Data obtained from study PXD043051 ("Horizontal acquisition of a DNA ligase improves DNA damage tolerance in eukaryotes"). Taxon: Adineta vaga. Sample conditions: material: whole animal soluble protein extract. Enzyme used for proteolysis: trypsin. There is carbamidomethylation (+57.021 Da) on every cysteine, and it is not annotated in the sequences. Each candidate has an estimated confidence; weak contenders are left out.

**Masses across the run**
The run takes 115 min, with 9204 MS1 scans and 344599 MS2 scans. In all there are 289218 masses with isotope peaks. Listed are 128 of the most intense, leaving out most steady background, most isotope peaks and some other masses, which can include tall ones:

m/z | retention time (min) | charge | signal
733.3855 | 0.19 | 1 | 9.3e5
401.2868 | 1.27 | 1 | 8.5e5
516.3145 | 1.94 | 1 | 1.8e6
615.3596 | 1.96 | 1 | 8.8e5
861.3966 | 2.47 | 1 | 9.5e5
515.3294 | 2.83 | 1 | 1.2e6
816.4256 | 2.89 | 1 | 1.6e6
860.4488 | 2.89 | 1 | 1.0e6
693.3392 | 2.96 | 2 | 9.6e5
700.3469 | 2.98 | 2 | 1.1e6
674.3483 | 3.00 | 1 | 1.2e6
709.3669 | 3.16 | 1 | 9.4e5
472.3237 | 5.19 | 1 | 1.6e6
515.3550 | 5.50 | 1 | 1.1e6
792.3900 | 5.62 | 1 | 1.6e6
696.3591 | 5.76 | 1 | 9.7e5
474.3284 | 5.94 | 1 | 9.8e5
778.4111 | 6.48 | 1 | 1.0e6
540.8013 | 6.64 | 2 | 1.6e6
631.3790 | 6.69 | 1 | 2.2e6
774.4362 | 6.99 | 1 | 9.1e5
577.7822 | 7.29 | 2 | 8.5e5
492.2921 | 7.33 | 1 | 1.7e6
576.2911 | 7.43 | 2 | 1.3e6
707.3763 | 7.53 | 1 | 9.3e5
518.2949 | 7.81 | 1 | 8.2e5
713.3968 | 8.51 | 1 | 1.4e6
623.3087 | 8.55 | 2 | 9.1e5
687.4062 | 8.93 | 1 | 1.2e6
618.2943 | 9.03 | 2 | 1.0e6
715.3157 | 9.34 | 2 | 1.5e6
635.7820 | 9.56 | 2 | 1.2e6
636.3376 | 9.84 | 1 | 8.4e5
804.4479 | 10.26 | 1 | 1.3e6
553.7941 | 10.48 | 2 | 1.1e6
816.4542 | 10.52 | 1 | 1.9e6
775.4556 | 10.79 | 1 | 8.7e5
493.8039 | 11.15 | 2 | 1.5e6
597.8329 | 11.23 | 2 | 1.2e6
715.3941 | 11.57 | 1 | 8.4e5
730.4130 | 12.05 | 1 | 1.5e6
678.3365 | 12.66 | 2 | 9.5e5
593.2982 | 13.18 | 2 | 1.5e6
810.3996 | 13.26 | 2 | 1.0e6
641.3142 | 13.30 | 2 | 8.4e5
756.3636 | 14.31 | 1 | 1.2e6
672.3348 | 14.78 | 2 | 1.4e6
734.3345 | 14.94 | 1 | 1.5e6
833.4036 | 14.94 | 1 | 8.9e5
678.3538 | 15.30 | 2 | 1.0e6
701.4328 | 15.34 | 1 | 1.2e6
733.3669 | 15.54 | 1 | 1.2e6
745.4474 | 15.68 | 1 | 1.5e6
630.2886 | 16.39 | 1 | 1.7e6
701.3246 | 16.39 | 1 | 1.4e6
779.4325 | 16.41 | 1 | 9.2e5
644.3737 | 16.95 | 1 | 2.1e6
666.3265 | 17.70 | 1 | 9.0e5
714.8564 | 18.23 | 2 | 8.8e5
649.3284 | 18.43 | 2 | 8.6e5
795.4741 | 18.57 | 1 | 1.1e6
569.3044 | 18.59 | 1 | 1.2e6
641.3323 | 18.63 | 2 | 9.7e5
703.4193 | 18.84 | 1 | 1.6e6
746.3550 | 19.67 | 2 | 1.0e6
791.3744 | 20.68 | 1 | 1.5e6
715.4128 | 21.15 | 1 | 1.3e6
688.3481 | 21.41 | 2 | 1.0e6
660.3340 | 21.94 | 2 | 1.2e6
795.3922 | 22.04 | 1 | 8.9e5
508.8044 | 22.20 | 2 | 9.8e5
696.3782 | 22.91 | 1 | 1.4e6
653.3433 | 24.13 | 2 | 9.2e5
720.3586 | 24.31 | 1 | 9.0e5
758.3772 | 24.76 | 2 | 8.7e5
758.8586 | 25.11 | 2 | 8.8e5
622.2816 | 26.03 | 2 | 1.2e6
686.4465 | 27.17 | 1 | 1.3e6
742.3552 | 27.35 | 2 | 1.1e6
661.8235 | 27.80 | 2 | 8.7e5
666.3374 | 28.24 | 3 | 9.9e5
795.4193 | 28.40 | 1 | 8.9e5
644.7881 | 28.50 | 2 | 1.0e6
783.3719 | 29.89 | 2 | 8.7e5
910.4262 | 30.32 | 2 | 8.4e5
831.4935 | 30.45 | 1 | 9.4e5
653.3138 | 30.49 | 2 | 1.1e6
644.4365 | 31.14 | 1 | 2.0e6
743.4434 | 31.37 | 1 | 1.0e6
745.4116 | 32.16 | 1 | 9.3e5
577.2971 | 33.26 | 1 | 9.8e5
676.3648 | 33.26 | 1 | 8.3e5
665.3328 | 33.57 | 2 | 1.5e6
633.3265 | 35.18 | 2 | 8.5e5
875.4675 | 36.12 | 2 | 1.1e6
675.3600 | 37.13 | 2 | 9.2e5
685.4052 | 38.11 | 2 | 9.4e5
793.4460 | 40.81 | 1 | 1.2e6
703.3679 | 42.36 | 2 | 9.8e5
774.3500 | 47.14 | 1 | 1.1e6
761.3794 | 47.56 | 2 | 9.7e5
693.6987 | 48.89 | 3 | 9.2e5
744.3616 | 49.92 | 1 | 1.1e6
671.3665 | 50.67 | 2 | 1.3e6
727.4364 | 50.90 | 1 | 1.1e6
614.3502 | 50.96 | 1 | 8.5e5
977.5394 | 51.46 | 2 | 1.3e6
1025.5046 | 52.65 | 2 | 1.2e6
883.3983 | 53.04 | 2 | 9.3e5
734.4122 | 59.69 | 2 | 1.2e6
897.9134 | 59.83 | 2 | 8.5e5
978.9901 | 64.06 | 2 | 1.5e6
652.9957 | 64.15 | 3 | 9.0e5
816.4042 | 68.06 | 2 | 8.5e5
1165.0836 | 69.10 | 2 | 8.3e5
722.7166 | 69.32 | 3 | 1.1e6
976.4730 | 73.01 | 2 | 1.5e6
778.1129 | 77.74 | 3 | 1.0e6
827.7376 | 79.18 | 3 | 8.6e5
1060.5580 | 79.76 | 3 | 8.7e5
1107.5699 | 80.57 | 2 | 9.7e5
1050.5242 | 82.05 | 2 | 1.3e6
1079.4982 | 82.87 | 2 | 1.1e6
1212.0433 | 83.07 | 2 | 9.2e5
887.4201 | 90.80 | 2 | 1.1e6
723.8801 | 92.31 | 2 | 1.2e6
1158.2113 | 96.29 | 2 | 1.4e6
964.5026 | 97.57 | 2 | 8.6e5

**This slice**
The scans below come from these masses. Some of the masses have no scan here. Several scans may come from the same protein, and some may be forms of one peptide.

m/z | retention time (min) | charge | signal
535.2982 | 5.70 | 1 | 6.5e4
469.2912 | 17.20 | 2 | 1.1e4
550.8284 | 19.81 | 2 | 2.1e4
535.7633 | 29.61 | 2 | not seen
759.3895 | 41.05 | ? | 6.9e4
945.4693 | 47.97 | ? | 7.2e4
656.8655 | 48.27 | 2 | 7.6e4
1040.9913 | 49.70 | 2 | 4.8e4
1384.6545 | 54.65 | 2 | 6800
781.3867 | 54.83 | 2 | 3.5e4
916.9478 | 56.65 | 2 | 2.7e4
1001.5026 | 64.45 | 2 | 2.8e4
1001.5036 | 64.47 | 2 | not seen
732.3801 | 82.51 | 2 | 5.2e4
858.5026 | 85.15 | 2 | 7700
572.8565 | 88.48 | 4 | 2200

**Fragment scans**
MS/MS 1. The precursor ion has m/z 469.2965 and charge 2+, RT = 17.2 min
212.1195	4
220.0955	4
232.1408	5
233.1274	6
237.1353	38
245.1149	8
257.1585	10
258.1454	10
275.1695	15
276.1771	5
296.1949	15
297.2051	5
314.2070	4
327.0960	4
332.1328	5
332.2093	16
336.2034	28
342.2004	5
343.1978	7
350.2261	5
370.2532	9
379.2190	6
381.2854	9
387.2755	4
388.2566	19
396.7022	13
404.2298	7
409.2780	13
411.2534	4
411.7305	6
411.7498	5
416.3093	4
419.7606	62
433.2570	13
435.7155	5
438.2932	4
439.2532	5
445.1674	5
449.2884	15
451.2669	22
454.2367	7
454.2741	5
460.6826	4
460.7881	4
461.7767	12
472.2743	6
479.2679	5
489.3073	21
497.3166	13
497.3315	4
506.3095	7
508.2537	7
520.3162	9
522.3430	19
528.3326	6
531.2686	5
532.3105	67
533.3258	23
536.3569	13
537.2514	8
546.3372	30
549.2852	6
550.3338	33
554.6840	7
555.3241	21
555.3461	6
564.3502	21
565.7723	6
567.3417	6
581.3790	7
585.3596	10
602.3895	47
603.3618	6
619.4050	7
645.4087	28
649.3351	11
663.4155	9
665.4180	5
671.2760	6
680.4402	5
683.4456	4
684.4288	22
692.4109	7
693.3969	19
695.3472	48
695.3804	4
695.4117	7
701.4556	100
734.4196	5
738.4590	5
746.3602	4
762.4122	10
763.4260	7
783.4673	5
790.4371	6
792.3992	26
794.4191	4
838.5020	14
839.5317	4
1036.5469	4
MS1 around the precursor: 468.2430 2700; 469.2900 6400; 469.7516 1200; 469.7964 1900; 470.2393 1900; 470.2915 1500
Peptide: VHVLTIQK (99%)
Ions assigned:
237.14 b2
257.16 y2-H2O
258.15 y2-NH3
275.17 y2
296.19 internal-VLT-H2O
314.21 internal-VLT
332.21 b6(2+)
336.20 b3
343.20 internal-TIQ
388.26 y3
411.25 y7-NH3(2+)
419.76 y7(2+)
449.29 b4
451.27 internal-HVLT
460.79 prec-NH3(2+)
472.27 y4-NH3
489.31 y4
522.34 a5
550.33 b5
585.36 y5-NH3
602.39 y5
645.41 b6-H2O
663.42 b6
683.45 y6-H2O
684.43 y6-NH3
701.46 y6
838.50 y7

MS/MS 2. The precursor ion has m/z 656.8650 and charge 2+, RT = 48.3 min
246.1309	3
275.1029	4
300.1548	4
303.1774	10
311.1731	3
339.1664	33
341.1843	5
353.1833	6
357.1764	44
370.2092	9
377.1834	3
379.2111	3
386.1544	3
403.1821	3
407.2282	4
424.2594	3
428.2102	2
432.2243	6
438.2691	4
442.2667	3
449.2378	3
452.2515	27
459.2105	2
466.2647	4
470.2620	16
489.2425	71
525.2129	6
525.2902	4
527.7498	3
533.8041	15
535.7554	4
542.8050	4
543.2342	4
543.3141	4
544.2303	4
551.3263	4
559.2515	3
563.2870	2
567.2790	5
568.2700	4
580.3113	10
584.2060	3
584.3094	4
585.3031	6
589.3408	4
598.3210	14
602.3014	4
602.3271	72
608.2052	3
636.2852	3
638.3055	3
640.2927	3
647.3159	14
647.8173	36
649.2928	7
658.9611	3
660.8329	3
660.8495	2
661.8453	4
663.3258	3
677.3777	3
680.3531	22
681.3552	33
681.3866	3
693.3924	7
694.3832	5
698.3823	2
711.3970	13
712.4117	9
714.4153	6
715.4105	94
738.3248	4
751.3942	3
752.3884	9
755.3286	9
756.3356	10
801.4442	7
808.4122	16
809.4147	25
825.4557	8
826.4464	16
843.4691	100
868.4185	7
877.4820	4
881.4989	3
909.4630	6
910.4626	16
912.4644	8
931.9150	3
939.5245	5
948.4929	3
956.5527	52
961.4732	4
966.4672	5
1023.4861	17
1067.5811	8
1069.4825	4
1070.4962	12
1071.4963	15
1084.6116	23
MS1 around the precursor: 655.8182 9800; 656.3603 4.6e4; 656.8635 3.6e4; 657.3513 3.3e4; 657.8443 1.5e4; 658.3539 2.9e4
Peptide: EVQLQIIGEQR (99%)
Ions assigned:
300.15 internal-IGE
303.18 y2
339.17 b3-H2O
357.18 b3
370.21 internal-QLQ
432.22 y3
442.27 a4
452.25 b4-H2O
470.26 b4
489.24 y4
533.80 y9-H2O(2+)
542.81 y9(2+)
580.31 b5-H2O
584.31 y5-H2O
585.30 y5-NH3
598.32 b5
602.33 y5
693.39 b6-H2O
694.38 b6-NH3
698.38 y6-NH3
711.40 b6
715.41 y6
825.46 y7-H2O
826.45 y7-NH3
843.47 y7
939.52 y8-NH3
956.55 y8
1067.58 y9-NH3
1084.61 y9

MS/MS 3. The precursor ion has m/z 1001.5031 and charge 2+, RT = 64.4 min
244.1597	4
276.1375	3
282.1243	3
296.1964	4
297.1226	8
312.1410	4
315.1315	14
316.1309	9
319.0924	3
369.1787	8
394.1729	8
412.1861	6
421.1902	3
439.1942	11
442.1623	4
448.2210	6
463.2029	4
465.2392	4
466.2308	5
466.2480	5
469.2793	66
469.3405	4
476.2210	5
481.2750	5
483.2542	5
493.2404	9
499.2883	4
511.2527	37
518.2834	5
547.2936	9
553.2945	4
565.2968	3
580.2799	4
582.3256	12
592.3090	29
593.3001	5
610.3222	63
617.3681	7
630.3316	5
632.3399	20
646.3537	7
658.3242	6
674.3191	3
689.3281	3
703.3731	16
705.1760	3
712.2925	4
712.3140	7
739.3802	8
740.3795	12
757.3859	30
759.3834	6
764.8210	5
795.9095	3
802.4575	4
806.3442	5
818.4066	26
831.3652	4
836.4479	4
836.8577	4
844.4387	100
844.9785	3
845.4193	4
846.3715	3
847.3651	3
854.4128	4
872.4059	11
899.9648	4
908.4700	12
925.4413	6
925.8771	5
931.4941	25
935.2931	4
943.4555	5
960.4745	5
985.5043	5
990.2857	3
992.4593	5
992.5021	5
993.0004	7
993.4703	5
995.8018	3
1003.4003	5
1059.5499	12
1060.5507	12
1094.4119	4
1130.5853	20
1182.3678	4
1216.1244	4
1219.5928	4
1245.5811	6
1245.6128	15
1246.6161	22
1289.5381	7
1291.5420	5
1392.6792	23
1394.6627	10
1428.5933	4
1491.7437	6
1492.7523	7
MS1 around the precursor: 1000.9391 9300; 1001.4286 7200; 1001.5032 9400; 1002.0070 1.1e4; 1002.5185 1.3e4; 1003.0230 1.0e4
Peptide: unidentified

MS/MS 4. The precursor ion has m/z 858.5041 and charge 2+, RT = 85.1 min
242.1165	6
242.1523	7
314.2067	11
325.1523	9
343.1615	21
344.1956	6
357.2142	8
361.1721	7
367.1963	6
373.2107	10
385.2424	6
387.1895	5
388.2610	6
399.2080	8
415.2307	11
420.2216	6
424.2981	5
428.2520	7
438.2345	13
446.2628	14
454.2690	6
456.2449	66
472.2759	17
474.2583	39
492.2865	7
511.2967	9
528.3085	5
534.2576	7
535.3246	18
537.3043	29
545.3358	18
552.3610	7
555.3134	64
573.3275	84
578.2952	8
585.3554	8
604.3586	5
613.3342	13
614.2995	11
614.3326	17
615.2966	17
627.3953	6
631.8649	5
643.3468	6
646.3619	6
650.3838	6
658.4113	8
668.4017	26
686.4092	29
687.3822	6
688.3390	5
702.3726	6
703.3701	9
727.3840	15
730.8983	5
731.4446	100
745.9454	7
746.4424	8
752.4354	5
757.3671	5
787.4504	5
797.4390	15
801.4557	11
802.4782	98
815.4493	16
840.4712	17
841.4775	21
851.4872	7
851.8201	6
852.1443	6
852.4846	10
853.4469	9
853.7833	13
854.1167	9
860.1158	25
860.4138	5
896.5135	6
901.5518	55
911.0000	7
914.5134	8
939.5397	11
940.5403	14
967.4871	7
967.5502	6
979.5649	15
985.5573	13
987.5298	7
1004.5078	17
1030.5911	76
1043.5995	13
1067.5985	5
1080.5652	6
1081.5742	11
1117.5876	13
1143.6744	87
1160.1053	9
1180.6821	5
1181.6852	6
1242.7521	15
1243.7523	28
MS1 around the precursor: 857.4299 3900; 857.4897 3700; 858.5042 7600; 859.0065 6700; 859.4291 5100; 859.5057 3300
Peptide: unknown

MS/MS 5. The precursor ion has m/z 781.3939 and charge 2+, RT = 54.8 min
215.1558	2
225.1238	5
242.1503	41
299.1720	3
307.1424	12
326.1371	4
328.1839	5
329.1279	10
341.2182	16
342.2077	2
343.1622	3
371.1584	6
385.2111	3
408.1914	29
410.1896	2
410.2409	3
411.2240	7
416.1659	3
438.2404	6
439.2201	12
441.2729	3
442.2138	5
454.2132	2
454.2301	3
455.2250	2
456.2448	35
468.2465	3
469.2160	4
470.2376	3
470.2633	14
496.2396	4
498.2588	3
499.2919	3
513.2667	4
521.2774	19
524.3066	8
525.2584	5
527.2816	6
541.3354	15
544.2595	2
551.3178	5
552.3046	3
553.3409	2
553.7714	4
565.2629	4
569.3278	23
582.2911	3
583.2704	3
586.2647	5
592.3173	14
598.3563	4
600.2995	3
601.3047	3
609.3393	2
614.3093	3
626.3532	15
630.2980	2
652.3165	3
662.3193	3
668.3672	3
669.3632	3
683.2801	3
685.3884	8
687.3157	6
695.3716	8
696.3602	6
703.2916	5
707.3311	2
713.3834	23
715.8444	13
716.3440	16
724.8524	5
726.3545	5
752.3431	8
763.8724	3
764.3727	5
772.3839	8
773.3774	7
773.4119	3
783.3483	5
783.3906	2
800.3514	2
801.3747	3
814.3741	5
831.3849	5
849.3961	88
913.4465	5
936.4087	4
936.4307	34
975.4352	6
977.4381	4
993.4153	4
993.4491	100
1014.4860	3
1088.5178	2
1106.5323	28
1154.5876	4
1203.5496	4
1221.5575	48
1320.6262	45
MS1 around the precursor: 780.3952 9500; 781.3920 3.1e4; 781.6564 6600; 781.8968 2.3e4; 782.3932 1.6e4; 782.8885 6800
Peptide: no confident match

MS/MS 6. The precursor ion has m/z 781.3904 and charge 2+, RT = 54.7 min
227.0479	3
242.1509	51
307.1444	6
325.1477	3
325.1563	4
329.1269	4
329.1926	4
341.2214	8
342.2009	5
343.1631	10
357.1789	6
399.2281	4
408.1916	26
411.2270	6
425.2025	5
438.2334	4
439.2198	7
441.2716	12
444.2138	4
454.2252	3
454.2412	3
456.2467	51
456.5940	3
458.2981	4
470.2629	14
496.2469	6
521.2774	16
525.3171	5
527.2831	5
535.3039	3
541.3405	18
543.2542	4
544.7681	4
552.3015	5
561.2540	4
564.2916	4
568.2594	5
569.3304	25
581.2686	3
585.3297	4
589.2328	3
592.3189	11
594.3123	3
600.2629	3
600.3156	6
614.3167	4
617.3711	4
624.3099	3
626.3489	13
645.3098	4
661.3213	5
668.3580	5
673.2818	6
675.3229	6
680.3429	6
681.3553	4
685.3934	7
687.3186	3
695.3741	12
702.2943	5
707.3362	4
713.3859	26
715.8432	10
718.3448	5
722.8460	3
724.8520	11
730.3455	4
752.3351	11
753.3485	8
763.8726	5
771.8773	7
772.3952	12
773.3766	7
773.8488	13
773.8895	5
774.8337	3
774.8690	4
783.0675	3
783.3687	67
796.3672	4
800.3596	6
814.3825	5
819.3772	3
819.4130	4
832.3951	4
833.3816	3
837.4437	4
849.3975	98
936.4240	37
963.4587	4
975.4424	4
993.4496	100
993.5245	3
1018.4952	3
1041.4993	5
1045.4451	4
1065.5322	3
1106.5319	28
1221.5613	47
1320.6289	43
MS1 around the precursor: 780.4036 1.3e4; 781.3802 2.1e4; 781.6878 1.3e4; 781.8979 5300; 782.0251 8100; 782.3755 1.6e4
Peptide: no reliable match

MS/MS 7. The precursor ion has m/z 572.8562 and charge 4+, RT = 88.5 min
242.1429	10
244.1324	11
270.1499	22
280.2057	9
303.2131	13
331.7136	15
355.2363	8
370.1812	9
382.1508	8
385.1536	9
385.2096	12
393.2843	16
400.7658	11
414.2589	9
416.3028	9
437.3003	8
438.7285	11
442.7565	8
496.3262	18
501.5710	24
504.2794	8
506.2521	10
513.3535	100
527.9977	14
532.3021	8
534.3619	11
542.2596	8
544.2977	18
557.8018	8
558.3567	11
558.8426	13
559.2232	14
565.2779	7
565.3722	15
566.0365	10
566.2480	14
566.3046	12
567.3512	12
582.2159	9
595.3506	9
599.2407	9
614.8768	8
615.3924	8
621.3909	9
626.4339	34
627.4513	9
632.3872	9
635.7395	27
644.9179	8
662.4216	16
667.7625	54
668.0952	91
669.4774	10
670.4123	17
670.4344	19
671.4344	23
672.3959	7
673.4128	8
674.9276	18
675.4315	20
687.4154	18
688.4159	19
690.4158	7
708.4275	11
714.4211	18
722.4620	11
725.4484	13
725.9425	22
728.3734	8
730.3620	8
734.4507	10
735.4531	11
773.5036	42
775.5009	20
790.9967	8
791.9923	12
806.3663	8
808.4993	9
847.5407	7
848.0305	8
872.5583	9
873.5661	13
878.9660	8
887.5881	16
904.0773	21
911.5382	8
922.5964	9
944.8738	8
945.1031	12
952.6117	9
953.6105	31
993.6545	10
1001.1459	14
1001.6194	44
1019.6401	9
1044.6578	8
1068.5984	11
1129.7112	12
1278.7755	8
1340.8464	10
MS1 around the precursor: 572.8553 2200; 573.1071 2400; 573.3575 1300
Peptide: unknown

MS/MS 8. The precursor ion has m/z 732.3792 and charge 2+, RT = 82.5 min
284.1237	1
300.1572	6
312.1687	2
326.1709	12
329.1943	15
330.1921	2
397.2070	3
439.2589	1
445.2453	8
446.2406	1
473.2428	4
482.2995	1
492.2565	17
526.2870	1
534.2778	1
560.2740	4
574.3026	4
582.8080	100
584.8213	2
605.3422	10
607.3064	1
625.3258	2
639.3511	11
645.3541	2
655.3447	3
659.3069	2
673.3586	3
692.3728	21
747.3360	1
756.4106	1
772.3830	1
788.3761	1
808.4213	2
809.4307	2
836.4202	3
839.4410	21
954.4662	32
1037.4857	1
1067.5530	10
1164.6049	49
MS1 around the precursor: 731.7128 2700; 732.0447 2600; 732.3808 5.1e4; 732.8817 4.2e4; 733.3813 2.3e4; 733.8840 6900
Peptide: DAIPIDFSLYPGR (99%)
Ions assigned:
300.16 b3
312.17 y3-NH3
326.17 internal-PID
329.19 y3
397.21 b4
473.24 internal-PIDF
492.26 y4
534.28 y9(2+)
560.27 internal-PIDFS
574.30 y10-NH3(2+)
582.81 y10(2+)
605.34 y5
607.31 b6-H2O
625.33 b6
639.35 y11(2+)
673.36 internal-PIDFSL
692.37 y6
772.38 b7
839.44 y7
954.47 y8
1067.55 y9
1164.60 y10

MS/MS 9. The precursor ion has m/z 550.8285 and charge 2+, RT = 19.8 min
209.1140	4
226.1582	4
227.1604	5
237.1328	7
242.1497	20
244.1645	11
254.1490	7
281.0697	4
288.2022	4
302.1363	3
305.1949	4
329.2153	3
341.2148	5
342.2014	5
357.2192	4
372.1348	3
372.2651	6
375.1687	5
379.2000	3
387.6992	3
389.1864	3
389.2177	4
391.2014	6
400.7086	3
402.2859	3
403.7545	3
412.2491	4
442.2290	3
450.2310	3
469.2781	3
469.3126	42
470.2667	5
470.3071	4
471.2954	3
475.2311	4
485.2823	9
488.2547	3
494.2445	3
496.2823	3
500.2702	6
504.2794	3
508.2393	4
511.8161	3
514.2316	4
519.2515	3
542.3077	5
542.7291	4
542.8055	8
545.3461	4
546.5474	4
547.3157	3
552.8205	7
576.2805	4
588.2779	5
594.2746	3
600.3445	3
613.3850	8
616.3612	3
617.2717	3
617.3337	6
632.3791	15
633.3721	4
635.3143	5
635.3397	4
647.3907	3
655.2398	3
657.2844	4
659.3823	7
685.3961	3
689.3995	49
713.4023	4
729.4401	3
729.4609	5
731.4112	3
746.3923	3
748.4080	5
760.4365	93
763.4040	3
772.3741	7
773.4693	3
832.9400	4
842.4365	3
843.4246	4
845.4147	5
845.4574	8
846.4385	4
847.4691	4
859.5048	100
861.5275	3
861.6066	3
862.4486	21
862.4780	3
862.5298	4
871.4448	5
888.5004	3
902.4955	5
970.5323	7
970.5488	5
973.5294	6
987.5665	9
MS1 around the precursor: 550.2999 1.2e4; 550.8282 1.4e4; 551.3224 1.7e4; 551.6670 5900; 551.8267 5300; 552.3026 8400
Peptide: LQVAGYPKPK (99%)
Ions assigned:
242.15 b2
244.16 y2
341.21 b3
372.27 y3
389.22 internal-YPK
391.20 internal-VAGY
412.25 b4
469.28 b5
469.31 y4
542.31 prec-NH3(2+)
632.38 y5
689.40 y6
760.44 y7
859.50 y8
970.53 y9-NH3
987.57 y9

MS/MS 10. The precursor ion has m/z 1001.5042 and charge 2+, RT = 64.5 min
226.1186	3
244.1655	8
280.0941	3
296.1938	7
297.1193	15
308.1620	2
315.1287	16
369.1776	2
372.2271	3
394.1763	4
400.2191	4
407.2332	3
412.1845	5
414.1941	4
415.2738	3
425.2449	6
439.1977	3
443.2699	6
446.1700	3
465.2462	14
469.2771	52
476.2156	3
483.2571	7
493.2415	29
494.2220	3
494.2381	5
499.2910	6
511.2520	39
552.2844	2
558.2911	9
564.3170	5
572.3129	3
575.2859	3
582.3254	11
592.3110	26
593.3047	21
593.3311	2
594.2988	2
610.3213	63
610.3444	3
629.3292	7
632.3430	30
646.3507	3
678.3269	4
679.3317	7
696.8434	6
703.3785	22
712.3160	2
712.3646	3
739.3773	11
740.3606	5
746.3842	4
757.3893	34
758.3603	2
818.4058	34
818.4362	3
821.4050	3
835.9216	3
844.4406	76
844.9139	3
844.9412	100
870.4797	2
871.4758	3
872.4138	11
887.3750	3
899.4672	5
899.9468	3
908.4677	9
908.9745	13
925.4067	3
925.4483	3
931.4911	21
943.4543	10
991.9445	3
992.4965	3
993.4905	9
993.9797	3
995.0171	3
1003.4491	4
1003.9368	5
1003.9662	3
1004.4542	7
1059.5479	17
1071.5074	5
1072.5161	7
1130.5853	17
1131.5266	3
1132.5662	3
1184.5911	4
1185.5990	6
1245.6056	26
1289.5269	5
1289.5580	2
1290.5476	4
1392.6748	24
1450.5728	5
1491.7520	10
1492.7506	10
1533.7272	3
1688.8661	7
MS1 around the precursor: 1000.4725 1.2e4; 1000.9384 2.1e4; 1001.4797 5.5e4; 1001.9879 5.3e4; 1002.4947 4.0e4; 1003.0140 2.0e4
Peptide: no reliable match

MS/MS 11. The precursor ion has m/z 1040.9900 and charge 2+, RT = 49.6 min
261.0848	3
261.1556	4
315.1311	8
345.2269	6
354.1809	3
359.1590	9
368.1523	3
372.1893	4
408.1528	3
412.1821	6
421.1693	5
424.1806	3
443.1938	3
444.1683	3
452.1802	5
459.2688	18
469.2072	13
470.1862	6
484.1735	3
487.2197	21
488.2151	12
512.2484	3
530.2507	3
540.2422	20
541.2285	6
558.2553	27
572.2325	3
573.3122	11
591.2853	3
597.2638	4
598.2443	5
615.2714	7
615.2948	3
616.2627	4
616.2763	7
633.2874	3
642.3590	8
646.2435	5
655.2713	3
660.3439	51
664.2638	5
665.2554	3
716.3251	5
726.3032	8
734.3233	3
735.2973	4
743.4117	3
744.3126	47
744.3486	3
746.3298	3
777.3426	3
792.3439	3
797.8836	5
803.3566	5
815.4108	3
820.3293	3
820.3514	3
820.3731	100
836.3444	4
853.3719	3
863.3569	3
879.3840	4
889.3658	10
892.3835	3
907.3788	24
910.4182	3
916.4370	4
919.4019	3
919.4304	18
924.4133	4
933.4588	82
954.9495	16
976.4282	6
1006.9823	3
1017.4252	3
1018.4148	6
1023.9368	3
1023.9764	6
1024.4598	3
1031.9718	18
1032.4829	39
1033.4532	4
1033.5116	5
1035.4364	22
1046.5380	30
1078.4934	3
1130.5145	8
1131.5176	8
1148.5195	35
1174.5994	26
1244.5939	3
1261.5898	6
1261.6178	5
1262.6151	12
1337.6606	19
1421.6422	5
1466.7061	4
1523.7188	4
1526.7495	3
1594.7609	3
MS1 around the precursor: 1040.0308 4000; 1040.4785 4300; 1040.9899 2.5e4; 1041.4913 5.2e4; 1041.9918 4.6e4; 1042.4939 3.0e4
Peptide: ATAQDAGEYQIICSNNLGR (99%)
Ions assigned:
315.13 internal-AQD
345.23 y3
354.18 b4-H2O
372.19 b4
421.17 internal-EYQ
459.27 y4
469.21 b5-H2O
470.19 b5-NH3
487.22 b5
540.24 b6-H2O
541.23 b6-NH3
558.26 b6
573.31 y5
597.26 b7-H2O
598.24 b7-NH3
615.27 b7
660.34 y6
716.33 a8
726.30 b8-H2O
744.31 b8
797.88 y14(2+)
803.36 y7-NH3
820.37 y7
879.38 a9
889.37 b9-H2O
907.38 b9
910.42 y16-H2O(2+)
916.44 y8-NH3
919.43 y16(2+)
933.46 y8
954.95 y17(2+)
1017.43 b10-H2O
1018.41 b10-NH3
1031.97 prec-H2O(2+)
1032.48 prec-NH3(2+)
1035.44 b10
1046.54 y9
1130.51 b11-H2O
1131.52 b11-H2O 13C
1148.52 b11
1174.60 y10
1244.59 b12-NH3
1261.62 b12
1337.66 y11
1421.64 b13
1466.71 y12
1523.72 y13
1594.76 y14

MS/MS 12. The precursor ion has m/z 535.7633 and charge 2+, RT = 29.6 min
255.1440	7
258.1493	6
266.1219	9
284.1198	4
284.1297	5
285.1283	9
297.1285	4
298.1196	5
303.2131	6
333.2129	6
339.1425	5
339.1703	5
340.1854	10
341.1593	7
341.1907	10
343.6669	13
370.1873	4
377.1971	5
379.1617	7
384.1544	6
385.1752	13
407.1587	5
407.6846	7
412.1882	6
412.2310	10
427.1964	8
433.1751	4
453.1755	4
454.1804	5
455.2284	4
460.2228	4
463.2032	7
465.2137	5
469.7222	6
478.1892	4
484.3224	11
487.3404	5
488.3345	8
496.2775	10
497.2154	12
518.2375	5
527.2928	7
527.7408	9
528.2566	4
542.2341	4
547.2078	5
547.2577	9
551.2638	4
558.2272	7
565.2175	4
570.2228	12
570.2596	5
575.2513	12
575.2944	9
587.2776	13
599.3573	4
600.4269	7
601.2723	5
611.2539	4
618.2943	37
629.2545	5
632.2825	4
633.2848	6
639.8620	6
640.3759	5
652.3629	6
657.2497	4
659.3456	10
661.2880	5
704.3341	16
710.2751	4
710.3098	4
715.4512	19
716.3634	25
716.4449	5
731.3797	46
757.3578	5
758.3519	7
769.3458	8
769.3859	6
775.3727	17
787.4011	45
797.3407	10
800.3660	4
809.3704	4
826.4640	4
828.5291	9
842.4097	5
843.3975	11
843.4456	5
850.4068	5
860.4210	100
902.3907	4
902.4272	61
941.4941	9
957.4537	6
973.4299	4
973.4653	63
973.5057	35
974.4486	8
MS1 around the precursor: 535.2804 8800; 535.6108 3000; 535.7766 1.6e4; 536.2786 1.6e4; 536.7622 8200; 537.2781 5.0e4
Peptide: PADAGYYSVK (99%)
Ions assigned:
284.12 b3
333.21 y3
384.15 internal-GYY
407.16 internal-DAGY
412.19 b5
496.28 y4
575.25 b6
659.35 y5
716.36 y6
769.39 y7-H2O
787.40 y7
902.43 y8
973.47 y9

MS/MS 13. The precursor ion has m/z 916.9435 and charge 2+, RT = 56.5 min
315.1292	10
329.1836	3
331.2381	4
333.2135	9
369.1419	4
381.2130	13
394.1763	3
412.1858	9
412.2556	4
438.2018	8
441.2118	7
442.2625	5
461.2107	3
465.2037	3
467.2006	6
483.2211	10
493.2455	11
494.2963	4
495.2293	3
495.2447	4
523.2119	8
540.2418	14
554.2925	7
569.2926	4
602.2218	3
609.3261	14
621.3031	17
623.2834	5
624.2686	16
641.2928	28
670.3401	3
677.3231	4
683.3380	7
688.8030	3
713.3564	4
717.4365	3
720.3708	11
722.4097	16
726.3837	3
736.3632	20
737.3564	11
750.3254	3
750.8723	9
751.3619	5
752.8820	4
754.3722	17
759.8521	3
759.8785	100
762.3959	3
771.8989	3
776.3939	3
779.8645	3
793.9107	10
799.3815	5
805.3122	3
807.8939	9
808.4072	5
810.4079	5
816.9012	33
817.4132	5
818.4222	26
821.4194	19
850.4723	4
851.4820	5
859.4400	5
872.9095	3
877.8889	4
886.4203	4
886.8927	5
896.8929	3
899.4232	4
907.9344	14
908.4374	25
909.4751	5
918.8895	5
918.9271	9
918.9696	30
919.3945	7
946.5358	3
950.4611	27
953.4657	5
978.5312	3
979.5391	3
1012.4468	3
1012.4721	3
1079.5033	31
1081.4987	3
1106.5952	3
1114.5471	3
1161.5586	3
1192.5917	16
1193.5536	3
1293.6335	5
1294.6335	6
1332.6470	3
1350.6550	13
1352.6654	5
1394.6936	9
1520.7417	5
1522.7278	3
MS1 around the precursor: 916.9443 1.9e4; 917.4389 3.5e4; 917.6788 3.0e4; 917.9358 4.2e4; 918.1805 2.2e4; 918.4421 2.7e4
Peptide: none found

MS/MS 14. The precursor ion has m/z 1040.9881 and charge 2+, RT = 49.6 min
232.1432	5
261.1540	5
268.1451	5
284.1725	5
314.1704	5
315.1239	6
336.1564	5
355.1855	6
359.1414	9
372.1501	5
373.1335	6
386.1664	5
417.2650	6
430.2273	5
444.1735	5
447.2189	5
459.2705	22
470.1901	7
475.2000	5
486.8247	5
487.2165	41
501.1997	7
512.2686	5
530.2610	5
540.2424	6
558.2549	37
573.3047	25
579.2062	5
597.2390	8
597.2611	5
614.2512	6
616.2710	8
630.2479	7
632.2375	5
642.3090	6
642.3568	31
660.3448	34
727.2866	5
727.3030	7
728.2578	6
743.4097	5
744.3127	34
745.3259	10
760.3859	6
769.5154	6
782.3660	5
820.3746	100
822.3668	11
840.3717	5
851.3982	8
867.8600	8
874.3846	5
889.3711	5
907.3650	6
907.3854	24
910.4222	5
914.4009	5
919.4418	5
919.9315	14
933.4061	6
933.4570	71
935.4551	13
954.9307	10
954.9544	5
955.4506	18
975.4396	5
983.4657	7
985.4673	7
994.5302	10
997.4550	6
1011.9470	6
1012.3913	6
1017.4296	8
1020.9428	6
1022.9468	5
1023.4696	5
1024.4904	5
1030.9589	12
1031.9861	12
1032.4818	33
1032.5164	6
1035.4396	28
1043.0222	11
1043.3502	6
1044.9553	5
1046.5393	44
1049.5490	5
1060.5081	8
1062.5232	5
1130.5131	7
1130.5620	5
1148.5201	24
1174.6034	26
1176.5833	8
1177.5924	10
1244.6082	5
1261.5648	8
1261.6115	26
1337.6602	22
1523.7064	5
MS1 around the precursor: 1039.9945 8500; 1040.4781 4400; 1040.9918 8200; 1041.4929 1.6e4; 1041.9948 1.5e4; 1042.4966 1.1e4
Same precursor as scan 11 and at about the same time. Shared peaks include that scan's y7, y8, y9, y10, y11, y13, y16(2+) and y17(2+).
Peptide: ATAQDAGEYQIICSNNLGR (99%)
Ions assigned:
232.14 y2
372.15 internal-QDAG
373.13 internal-DAGE
386.17 internal-AQDA
459.27 y4
470.19 b5-NH3
475.20 internal-ICSN
487.22 b5
530.26 a6
540.24 b6-H2O
558.25 b6
573.30 y5
597.26 b7-H2O
660.34 y6
727.29 b8-NH3
744.31 b8
820.37 y7
889.37 b9-H2O
907.39 b9
910.42 y16-H2O(2+)
919.44 y16(2+)
933.46 y8
954.95 y17(2+)
1017.43 b10-H2O
1031.99 prec-H2O(2+)
1032.48 prec-NH3(2+)
1035.44 b10
1046.54 y9
1130.51 b11-H2O
1148.52 b11
1174.60 y10
1261.61 b12
1337.66 y11
1523.71 y13

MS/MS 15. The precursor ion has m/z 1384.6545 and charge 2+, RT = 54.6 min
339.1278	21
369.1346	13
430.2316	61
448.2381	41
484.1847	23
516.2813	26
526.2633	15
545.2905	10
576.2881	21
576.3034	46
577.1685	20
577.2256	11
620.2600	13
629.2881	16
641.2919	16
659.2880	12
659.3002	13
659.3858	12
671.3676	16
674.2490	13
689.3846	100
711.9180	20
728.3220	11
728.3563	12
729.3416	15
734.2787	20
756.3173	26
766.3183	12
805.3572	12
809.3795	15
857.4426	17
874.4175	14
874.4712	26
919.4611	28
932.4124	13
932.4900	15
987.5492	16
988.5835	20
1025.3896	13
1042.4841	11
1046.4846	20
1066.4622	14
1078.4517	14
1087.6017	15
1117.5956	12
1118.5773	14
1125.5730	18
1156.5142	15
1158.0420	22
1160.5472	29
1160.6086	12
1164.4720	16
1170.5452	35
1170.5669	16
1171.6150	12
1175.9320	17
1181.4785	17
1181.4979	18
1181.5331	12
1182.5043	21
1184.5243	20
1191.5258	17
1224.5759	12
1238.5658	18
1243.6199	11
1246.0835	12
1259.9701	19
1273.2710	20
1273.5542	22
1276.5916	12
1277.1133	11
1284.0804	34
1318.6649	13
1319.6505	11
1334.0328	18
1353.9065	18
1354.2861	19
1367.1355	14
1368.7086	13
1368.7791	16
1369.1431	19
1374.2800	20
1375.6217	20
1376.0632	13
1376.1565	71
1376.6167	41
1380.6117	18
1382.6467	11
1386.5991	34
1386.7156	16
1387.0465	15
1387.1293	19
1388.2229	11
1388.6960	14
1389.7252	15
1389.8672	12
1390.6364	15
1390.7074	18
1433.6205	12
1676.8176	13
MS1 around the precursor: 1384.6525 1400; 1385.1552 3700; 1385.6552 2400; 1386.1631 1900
Peptide: no reliable match

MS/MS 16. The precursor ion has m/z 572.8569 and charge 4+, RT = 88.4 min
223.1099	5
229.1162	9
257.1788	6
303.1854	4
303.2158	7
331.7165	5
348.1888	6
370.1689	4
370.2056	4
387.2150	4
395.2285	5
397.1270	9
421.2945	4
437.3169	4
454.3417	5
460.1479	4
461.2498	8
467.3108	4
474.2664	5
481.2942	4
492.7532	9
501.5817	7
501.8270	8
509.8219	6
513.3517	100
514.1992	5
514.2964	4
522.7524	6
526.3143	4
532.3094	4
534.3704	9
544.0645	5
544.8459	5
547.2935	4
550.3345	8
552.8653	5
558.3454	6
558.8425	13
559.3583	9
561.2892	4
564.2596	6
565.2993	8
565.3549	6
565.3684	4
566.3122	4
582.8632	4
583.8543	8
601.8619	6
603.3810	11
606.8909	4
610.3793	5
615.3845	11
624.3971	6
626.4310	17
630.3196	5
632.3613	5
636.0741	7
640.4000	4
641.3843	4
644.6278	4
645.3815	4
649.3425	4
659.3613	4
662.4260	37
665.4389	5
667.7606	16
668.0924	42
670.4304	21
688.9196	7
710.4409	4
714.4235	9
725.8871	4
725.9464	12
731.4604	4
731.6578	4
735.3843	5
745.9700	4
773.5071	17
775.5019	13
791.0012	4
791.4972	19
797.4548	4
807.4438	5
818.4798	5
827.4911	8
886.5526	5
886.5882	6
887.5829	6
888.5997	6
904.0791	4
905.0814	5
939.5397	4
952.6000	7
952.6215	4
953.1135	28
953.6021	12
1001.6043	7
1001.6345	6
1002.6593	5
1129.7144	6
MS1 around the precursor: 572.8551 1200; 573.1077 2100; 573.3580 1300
Peptide: unassigned

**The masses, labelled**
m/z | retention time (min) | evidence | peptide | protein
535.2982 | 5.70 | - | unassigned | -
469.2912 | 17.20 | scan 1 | VHVLTIQK | Ig-like domain-containing protein (A0A814QZZ7)
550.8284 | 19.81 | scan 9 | LQVAGYPKPK | Ig-like domain-containing protein (A0A814QZZ7)
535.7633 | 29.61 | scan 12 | PADAGYYSVK | Ig-like domain-containing protein (A0A814QZZ7)
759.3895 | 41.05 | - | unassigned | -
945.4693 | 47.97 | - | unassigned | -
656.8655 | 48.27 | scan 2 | EVQLQIIGEQR | Ig-like domain-containing protein (A0A814QZZ7)
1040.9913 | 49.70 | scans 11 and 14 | ATAQDAGEYQIICSNNLGR | a variant or close relative of Ig-like domain-containing protein (A0A814QZZ7)
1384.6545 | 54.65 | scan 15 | unassigned | -
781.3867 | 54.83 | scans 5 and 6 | unassigned | -
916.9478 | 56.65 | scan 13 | unassigned | -
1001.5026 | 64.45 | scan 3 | unassigned | -
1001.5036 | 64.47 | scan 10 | unassigned | -
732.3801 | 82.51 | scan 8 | DAIPIDFSLYPGR | Ig-like domain-containing protein (A0A814QZZ7)
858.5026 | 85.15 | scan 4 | unassigned | -
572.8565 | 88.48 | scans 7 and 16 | unassigned | -

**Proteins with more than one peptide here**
- Scans 1, 2, 8, 9, 11, 12 and 14: 6 peptides of Ig-like domain-containing protein (XAT740_LOCUS19647, A0A814QZZ7, Adineta ricciae) or of its close relatives.